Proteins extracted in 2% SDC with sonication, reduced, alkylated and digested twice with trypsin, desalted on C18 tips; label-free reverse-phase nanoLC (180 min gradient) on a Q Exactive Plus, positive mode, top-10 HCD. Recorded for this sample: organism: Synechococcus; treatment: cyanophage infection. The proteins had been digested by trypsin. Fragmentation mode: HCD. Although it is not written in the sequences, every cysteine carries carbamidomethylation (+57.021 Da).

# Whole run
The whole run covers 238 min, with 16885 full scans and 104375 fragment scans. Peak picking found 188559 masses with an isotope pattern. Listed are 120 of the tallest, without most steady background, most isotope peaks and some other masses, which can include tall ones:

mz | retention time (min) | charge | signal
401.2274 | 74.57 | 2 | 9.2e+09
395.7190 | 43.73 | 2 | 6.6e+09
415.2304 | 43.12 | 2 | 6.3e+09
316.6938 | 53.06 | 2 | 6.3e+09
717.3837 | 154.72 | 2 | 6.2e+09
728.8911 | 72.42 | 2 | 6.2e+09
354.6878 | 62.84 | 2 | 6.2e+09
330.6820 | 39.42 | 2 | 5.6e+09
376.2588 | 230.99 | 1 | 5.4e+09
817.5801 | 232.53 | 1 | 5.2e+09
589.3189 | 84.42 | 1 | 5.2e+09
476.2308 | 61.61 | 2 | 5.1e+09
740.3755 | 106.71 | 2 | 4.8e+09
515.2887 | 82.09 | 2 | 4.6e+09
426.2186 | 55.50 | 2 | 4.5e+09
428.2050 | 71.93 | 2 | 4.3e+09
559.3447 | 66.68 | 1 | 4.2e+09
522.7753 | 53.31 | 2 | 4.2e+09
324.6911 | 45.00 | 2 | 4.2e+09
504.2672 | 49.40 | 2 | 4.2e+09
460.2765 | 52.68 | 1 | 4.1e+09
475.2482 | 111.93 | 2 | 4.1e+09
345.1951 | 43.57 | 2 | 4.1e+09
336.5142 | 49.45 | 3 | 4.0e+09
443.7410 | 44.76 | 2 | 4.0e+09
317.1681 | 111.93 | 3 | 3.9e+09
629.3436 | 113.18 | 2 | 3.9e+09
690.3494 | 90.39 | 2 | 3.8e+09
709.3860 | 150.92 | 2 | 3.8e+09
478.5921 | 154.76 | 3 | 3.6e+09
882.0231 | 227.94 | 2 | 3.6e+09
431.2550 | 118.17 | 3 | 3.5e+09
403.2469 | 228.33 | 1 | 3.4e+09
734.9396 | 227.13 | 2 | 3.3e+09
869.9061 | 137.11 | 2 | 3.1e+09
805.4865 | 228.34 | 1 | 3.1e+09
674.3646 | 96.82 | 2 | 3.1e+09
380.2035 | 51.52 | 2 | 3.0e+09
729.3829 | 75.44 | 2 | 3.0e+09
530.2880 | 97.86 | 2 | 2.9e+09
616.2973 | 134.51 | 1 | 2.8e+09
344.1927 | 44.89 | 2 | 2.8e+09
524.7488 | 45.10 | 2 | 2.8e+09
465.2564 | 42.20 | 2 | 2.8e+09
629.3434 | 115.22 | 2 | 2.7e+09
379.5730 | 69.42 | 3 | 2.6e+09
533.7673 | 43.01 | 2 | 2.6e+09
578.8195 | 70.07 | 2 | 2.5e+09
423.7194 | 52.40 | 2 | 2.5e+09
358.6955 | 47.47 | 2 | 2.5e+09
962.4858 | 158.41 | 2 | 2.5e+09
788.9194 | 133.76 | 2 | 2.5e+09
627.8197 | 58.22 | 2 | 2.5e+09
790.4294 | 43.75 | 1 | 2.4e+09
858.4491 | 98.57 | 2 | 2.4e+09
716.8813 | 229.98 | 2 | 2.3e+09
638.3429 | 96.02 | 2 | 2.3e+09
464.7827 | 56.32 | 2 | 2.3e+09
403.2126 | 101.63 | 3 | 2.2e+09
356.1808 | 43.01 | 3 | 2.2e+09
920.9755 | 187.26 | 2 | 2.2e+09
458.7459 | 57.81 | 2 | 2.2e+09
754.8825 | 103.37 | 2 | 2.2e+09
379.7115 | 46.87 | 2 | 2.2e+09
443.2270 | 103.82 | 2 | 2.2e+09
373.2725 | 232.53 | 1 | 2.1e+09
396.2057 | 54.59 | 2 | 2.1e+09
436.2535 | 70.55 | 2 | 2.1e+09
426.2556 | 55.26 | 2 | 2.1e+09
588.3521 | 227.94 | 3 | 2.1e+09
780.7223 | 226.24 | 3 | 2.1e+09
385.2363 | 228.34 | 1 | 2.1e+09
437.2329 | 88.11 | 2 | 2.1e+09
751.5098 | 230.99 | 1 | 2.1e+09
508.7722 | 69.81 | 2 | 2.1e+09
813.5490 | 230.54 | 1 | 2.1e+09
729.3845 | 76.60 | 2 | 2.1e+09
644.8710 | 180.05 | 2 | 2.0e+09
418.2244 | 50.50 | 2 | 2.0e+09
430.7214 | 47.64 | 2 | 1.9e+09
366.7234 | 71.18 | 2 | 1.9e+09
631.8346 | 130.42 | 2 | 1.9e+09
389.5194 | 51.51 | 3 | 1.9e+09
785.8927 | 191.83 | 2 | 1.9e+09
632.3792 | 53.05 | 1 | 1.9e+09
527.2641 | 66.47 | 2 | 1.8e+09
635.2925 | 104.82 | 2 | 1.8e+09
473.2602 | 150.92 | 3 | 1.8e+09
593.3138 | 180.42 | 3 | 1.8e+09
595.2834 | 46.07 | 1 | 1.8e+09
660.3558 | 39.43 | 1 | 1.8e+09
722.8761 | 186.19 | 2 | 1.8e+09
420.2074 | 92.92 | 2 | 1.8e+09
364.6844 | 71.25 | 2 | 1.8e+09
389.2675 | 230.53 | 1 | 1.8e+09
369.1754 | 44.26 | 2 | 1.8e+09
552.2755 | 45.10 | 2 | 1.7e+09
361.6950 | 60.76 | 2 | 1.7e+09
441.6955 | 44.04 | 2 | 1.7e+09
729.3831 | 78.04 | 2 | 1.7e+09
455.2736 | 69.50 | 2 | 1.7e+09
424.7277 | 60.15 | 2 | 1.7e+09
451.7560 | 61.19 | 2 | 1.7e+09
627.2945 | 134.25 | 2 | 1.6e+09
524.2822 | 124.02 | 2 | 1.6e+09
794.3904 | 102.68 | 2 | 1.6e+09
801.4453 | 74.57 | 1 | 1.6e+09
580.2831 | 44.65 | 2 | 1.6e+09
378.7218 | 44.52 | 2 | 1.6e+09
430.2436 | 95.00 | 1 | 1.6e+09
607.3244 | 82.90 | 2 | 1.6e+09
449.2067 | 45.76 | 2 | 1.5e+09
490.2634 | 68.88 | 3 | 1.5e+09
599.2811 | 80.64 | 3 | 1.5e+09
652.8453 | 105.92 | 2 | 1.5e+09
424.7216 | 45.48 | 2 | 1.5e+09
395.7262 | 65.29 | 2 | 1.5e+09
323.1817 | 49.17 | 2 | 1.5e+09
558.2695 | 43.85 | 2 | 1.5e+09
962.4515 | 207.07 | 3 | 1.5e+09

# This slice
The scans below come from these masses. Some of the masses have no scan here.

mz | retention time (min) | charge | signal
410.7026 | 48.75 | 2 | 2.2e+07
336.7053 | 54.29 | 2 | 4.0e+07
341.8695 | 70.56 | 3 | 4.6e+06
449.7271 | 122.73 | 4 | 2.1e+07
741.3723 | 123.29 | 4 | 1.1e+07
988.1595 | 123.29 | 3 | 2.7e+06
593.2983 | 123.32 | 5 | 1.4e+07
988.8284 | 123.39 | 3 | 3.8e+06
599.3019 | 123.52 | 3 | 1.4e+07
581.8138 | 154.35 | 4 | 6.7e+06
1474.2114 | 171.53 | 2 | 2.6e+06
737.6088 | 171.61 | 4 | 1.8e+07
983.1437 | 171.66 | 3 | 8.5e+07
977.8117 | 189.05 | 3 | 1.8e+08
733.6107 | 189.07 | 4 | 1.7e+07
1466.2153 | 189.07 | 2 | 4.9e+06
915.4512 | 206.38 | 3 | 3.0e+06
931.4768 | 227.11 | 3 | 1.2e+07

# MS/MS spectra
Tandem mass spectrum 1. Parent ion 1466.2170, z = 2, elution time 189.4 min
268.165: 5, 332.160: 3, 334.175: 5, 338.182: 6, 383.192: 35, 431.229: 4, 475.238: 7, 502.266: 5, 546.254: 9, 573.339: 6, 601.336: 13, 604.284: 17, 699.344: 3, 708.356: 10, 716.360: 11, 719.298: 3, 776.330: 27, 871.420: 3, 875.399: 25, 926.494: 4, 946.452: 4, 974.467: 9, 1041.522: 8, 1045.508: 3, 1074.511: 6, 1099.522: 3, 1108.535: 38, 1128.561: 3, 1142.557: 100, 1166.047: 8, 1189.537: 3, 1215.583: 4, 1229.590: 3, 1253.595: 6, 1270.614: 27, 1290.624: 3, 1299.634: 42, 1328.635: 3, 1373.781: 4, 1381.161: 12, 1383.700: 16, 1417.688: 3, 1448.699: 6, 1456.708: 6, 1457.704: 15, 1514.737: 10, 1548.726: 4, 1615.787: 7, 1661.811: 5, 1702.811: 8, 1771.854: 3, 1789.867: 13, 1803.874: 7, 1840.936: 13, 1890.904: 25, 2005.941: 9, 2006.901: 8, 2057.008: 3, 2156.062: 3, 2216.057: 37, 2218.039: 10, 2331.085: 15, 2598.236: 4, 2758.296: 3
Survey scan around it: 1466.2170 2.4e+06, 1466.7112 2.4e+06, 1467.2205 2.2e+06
Peaks accounted for: y2 +YR = 338.18 | y3 +H = 475.24 | y4 +E = 604.28 | y6 +GD = 776.33 | y7 +V = 875.40 | y8 +V = 974.47 | y9 +A = 1045.51 | y10 +P = 1142.56 | y11 +Q = 1270.61 | y12 +L = 1383.70 | y13 +M = 1514.74 | y14 +T = 1615.79 | y15 +S = 1702.81 | y16 +T = 1803.87 | y17 +S = 1890.90 | y18 +D = 2005.94 | y20 +PL = 2216.06 | y20++ = 1108.54 | y21 +D = 2331.09 | y21++ = 1166.05 | y22++ +V = 1215.58 | y24 +PA = 2598.24 | y24++ = 1299.63 | y25++ +Y = 1381.16 | b3 +GIY = 334.18 | b4 +P = 431.23 | b5 +A = 502.27 | b6 +V = 601.34 | b7 +D = 716.36 | b9 +PL = 926.49 | b10 +D = 1041.52 | b11 +S = 1128.56 | b12 +T = 1229.59 | b14 +ST = 1417.69 | b15 +M = 1548.73 | b16 +L = 1661.81 | b17 +Q = 1789.87 | b20 +PAV = 2057.01 | y11-NH3 = 1253.60 | y20-H2O++ = 1099.52 | y24-H2O++ = 1290.62 | b17-H2O = 1771.85 | a6 = 573.34 | parent-NH3++ = 1457.70 | int PAV = 268.17 | int YPA = 332.16 | int PAVD = 383.19
Leading candidate: GIYPAVDPLDSTSTMLQPAVVGDEHYR - 99%

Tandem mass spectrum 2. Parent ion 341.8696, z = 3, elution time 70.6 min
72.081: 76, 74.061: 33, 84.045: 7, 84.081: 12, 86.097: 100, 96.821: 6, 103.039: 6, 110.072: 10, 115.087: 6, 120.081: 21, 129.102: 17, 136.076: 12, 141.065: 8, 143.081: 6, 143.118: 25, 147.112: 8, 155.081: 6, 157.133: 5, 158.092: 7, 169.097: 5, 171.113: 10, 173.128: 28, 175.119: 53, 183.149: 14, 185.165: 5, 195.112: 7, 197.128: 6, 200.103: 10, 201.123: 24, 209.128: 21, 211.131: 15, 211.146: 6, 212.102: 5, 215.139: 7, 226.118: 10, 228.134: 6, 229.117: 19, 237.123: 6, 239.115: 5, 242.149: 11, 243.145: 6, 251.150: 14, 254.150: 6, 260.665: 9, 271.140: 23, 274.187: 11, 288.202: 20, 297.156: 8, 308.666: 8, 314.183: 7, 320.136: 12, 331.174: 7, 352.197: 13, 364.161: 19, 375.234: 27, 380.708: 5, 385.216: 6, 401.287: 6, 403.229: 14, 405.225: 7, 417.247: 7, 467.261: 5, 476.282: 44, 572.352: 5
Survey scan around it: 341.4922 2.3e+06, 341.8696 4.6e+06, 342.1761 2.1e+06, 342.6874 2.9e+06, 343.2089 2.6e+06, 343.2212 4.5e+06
Peaks accounted for: y1 +R = 175.12 | y2 +L = 288.20 | y3 +S = 375.23 | y4 +T = 476.28 | b2 +LH = 251.15 | b3 +T = 352.20 | y1-NH3 = 158.09 | Imm-V = 72.08 | Imm-T = 74.06 | Imm-L/I = 86.10 | Imm-H = 110.07
Leading candidate: LHTPVTSLR - 99%

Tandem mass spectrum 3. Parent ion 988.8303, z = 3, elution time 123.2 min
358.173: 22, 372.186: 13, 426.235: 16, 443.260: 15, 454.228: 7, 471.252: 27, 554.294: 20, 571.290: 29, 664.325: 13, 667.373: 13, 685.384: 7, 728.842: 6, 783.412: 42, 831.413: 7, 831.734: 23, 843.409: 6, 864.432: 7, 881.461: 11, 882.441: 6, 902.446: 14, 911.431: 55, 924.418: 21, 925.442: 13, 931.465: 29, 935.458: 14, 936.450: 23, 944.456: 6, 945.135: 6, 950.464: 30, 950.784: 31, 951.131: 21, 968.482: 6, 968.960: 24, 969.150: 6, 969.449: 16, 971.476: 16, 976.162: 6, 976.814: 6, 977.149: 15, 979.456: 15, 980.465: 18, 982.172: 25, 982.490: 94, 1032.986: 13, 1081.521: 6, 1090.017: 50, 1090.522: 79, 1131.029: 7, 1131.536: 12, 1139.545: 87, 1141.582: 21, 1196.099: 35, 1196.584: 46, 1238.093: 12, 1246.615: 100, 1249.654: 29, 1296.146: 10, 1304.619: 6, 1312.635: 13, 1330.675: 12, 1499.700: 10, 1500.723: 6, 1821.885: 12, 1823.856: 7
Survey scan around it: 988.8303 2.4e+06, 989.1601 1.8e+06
Peaks accounted for: y6 = 783.41 | y9 +RSD = 1141.58 | y9++ = 571.29 | y11++ +AD = 664.33 | y12++ +E = 728.84 | y15++ +HVE = 911.43 | y16++ +D = 968.96 | y17++ +K = 1032.99 | y18++ +N = 1090.02 | y19++ +V = 1139.55 | y20++ +I = 1196.10 | y21++ +T = 1246.62 | y22++ +V = 1296.15 | y25+++ +GSN = 950.46 | b4 = 372.19 | b5 +V = 471.25 | b7 +TI = 685.38 | b17 = 1821.89 | b20++ +RSD = 1090.52 | y19-NH3++ = 1131.03 | y21-NH3++ = 1238.09 | b5-NH3 = 454.23 | b6-H2O = 554.29 | b7-H2O = 667.37 | b9-NH3 = 881.46 | b17-H2O++ = 902.45 | b20-H2O++ = 1081.52 | a5 = 443.26 | parent-H2O+++ = 982.17 | parent-NH3+++ = 982.49 | int NKD = 358.17 | y19-NH3++ isotope = 1131.54
Leading candidate: IGSNVTIVNKDHVEEADRSDQGFYIR selected as M+2 - 90%

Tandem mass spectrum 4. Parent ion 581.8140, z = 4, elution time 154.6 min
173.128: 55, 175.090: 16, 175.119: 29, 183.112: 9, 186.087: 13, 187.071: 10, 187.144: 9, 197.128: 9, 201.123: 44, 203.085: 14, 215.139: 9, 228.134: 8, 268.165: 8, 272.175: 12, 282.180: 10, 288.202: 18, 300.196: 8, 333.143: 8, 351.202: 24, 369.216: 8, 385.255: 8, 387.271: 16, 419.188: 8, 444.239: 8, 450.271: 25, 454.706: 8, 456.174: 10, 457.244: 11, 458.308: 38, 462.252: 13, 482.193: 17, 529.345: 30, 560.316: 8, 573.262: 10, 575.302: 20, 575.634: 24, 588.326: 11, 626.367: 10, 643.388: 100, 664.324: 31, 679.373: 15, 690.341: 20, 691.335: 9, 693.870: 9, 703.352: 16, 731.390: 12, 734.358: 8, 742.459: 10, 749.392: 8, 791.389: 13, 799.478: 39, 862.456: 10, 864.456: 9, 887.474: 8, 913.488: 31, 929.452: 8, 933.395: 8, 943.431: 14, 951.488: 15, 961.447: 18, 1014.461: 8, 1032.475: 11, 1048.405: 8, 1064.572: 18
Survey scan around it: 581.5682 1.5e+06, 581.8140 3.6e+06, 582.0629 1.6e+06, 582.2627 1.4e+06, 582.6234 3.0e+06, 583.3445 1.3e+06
Peaks accounted for: y1 +R = 175.12 | y2 +I = 288.20 | y3 +V = 387.27 | y4 +A = 458.31 | y5 +A = 529.35 | y6 +N = 643.39 | y7 +V = 742.46 | y8 +G = 799.48 | b2 +SL = 201.12 | b9 = 951.49 | b10 +I = 1064.57 | b16++ = 791.39 | y6-NH3 = 626.37 | b2-H2O = 183.11 | b3-H2O = 282.18 | b14-NH3++ = 690.34 | a2 = 173.13 | int QG = 186.09 | int EG = 187.07 | int IT-CO = 187.14 | int IT-H2O = 197.13 | int IT = 215.14 | int VQ = 228.13 | int TSGS = 333.14
Leading candidate: SLVQEGHSLITSGSQGVNAAVIR selected as M+1 - 98%

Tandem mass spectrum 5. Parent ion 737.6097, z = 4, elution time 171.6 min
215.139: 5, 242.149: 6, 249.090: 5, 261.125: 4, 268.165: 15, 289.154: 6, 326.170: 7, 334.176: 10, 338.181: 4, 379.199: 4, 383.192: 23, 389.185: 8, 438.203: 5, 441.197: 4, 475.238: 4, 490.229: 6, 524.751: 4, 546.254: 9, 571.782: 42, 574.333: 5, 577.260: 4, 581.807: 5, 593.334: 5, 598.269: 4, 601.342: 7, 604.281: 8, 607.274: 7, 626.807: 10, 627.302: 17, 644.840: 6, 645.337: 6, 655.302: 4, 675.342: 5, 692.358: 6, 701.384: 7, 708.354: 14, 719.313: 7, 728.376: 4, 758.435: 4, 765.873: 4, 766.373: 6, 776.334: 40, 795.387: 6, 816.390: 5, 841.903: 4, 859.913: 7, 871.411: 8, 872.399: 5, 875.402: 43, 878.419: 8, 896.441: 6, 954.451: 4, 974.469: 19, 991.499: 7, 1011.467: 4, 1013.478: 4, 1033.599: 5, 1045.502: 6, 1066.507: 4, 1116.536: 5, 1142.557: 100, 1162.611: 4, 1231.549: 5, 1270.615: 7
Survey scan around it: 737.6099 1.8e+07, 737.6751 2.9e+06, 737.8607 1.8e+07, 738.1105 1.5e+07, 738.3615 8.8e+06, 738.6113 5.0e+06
Against scan 1, the neutral mass is about 15.99 Da heavier. The peaks in common include scan 1's y3, y4, y6, y7, y8, y9, y10 and y11. Moved by the same mass, divided by the ion's charge: that scan's y20++ to 1116.54.
Peaks accounted for: y2 +YR = 338.18 | y3 +H = 475.24 | y4 +E = 604.28 | y5 +D = 719.31 | y6 +G = 776.33 | y7 +V = 875.40 | y7++ = 438.20 | y8 +V = 974.47 | y9 +A = 1045.50 | y10 +P = 1142.56 | y10++ = 571.78 | y11 +Q = 1270.62 | y12++ +L = 692.36 | y13++ +M[+15.9949] = 765.87 | y14++ +T = 816.39 | y15++ +S = 859.91 | y18++ +DST = 1011.47 | y20++ +PL = 1116.54 | b3 +GIY = 334.18 | b6 +PAV = 601.34 | y11-H2O++ = 626.81 | y11-NH3++ = 627.30 | int LQ = 242.15 | int TM[+15.9949] = 249.09 | int YP = 261.13 | int PAV = 268.17 | int DPL = 326.17 | int PAVD = 383.19 | int M[+15.9949]LQ = 389.19 | int DPLD = 441.20 | y13++ isotope = 766.37
Leading candidate: GIYPAVDPLDSTSTM[+15.9949]LQPAVVGDEHYR - 99%

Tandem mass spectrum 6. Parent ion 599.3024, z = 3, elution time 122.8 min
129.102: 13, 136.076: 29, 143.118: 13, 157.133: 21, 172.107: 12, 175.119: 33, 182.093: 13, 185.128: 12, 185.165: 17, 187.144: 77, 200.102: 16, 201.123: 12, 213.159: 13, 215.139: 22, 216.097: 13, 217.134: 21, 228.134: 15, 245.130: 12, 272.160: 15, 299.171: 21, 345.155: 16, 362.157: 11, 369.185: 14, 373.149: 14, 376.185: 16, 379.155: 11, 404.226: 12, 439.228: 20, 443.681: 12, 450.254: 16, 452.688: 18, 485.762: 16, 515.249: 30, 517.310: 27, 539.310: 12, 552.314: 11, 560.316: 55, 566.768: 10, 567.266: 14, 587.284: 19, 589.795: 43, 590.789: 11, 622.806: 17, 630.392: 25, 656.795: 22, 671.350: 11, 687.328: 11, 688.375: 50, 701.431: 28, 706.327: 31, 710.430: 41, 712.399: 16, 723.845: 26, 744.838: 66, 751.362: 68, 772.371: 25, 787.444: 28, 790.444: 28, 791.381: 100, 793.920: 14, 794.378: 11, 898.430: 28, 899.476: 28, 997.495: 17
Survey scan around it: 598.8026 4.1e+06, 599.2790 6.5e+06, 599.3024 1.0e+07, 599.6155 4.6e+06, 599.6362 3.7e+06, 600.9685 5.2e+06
Peaks accounted for: y1 +R = 175.12 | y4 +HAR = 539.31 | y11++ = 656.80 | y12++ +V = 706.33 | y14++ +GL = 791.38 | b2 +TL = 215.14 | b3 +G = 272.16 | a2 = 187.14
Leading candidate: TLGLVDELGDEDHARR - 90%

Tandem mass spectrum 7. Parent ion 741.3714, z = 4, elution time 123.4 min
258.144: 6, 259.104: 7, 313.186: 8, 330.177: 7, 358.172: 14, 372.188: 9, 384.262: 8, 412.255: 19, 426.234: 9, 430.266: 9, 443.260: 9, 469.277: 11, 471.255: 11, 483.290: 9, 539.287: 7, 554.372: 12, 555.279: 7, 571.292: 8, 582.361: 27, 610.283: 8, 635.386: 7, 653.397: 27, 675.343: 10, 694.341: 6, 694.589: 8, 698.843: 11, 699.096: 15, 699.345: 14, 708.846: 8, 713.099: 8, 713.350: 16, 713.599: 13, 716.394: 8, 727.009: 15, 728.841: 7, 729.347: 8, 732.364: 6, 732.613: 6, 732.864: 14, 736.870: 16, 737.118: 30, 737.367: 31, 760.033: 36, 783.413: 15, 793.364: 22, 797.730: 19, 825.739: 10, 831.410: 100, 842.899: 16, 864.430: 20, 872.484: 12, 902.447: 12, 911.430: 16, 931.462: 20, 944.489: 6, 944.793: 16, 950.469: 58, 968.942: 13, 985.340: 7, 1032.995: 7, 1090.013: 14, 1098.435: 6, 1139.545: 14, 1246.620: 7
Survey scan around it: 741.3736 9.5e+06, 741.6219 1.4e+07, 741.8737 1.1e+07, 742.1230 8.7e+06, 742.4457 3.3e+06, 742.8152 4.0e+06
Peaks accounted for: y6 = 783.41 | y9++ +RSD = 571.29 | y12++ +EAD = 728.84 | y13++ +E = 793.36 | y14++ +V = 842.90 | y15++ +H = 911.43 | y16++ +D = 968.94 | y17++ +K = 1033.00 | y18++ +N = 1090.01 | y18+++ = 727.01 | y19++ +V = 1139.55 | y19+++ = 760.03 | y20+++ +I = 797.73 | y21++ +T = 1246.62 | y21+++ = 831.41 | y22+++ +V = 864.43 | y23+++ +N = 902.45 | y24+++ +S = 931.46 | y24++++ = 698.84 | y25+++ +G = 950.47 | y25++++ = 713.10 | b3 +IGS = 258.14 | b4 +N = 372.19 | b5 +V = 471.26 | b6-NH3 = 555.28 | a5 = 443.26 | parent-H2O++++ = 736.87 | parent-NH3++++ = 737.12 | int GSN = 259.10 | int NKD = 358.17 | y24++++ isotope = 699.10 | y24++++ 2nd isotope = 699.35 | y25++++ isotope = 713.35 | y25++++ 2nd isotope = 713.60 | y12++ isotope = 729.35 | parent-NH3++++ isotope = 737.37
Leading candidate: IGSNVTIVNKDHVEEADRSDQGFYIR - 99%

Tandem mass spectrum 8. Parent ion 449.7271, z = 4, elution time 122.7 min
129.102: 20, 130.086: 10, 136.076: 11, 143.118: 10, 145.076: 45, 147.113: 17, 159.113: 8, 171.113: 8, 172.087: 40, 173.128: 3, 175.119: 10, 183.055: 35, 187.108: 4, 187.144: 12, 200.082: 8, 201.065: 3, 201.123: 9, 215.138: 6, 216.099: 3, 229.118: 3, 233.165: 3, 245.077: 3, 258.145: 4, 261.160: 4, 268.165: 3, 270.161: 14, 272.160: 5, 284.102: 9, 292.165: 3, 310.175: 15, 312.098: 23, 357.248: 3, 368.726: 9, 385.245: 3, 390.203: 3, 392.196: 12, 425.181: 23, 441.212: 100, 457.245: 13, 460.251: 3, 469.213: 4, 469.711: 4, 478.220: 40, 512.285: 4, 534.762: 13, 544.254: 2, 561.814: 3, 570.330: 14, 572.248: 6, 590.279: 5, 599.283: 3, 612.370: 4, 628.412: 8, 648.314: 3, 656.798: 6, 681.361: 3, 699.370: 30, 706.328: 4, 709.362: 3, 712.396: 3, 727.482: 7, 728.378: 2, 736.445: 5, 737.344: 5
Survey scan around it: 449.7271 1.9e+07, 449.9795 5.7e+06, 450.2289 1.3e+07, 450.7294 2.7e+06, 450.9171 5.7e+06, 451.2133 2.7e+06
The same neutral mass as scan 6, at another charge and at about the same time. Recurring here: that scan's b2, b3, y1, y11++ and y12++.
Peaks accounted for: y1 +R = 175.12 | y4++ +HAR = 270.16 | y6++ +ED = 392.20 | y8++ +GD = 478.22 | y9++ +L = 534.76 | y10++ +E = 599.28 | y11++ +D = 656.80 | y12++ +V = 706.33 | b2 +TL = 215.14 | b3 +G = 272.16 | b4 +L = 385.25 | b7 +VDE = 728.38 | y8-H2O++ = 469.21 | y8-NH3++ = 469.71 | y10-H2O++ = 590.28 | a2 = 187.14 | a4 = 357.25
Leading candidate: TLGLVDELGDEDHARR - 99%

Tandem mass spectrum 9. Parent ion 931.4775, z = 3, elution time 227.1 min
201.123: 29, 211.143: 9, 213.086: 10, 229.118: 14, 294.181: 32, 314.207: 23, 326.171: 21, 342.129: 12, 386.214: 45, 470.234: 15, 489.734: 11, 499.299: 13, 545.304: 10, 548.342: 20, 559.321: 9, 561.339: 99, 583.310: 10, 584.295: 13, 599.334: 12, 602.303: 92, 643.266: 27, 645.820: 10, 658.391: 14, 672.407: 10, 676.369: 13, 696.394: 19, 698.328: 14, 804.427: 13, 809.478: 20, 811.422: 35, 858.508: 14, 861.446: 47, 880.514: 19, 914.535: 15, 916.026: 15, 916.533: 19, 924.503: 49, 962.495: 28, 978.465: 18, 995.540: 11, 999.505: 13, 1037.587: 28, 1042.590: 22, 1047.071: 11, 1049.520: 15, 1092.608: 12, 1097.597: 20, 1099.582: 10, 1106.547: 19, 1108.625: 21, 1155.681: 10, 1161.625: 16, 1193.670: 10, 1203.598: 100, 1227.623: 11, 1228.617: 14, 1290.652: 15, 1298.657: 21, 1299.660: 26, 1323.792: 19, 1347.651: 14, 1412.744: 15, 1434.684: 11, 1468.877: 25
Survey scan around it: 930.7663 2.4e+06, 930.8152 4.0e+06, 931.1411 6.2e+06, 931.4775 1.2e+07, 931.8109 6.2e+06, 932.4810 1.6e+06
Peaks accounted for: y2 +FK = 294.18 | y5 +PAV = 561.34 | y6 +D = 676.37 | y8 +GA = 804.43 | y9 +G = 861.45 | y10 +T = 962.50 | y11 +S = 1049.52 | y12 +G = 1106.55 | y13 +P = 1203.60 | y13++ = 602.30 | y14++ +S = 645.82 | y15 +G = 1347.65 | y16 +S = 1434.68 | b2 +ID = 229.12 | b3 +P = 326.17 | b6 +LSG = 583.31 | b7 +D = 698.33 | b8 +L = 811.42 | b9 +L = 924.50 | b10 +I = 1037.59 | b11 +A = 1108.63 | a2 = 201.12 | int PL = 211.14 | int DP = 213.09
Leading candidate: IDPLSGDLLIAFTSGSPGSTGGADPAVFK selected as M+2 - 99%

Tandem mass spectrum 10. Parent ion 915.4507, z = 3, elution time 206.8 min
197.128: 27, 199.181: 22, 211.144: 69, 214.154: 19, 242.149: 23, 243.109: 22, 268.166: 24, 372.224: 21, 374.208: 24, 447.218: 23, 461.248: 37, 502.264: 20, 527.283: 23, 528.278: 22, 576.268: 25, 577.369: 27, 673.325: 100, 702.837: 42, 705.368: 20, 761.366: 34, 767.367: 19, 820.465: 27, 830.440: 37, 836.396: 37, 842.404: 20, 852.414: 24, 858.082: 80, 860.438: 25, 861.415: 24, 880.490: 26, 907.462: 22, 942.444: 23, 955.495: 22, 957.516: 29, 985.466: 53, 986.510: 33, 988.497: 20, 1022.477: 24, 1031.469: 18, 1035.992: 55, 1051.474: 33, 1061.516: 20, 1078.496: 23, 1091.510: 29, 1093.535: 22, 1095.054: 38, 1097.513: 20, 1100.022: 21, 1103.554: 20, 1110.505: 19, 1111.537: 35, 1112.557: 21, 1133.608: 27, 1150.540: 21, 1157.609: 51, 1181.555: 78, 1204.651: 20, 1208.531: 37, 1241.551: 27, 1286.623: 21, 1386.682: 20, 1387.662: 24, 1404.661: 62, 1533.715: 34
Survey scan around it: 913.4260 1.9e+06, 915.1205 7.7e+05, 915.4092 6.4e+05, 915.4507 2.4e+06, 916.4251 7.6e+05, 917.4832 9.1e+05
Peaks accounted for: y6 = 705.37 | y8 +AM = 907.46 | y9 +D = 1022.48 | y10 +A = 1093.54 | y11 +D = 1208.53 | y13 +PV = 1404.66 | y13++ = 702.84 | y14 +E = 1533.72 | y14++ = 767.37 | b2 +QL = 242.15 | b7 = 842.40 | b8 +I = 955.50 | y13-H2O = 1386.68 | y13-NH3 = 1387.66 | y16-H2O++ = 836.40 | a2 = 214.15
Leading candidate: QLWPSTEIVGVEPVDADAMTQSLEK selected as M+1 - 70%

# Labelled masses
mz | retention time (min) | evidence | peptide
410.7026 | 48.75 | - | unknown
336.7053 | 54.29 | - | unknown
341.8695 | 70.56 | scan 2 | LHTPVTSLR
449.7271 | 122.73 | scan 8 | TLGLVDELGDEDHARR
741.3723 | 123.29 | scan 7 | IGSNVTIVNKDHVEEADRSDQGFYIR
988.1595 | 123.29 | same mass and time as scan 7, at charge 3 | IGSNVTIVNKDHVEEADRSDQGFYIR
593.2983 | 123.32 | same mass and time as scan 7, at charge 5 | IGSNVTIVNKDHVEEADRSDQGFYIR
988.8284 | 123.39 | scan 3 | IGSNVTIVNKDHVEEADRSDQGFYIR selected as M+2
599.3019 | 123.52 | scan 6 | TLGLVDELGDEDHARR
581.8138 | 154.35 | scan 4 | SLVQEGHSLITSGSQGVNAAVIR selected as M+1
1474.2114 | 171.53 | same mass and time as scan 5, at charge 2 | GIYPAVDPLDSTSTM[+15.9949]LQPAVVGDEHYR
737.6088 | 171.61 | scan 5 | GIYPAVDPLDSTSTM[+15.9949]LQPAVVGDEHYR
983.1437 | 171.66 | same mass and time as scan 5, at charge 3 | GIYPAVDPLDSTSTM[+15.9949]LQPAVVGDEHYR
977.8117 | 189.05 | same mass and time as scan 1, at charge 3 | GIYPAVDPLDSTSTMLQPAVVGDEHYR
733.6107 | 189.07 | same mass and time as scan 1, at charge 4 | GIYPAVDPLDSTSTMLQPAVVGDEHYR
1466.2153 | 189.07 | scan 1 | GIYPAVDPLDSTSTMLQPAVVGDEHYR
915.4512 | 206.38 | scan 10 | QLWPSTEIVGVEPVDADAMTQSLEK selected as M+1 (uncertain)
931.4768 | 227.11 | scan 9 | IDPLSGDLLIAFTSGSPGSTGGADPAVFK selected as M+2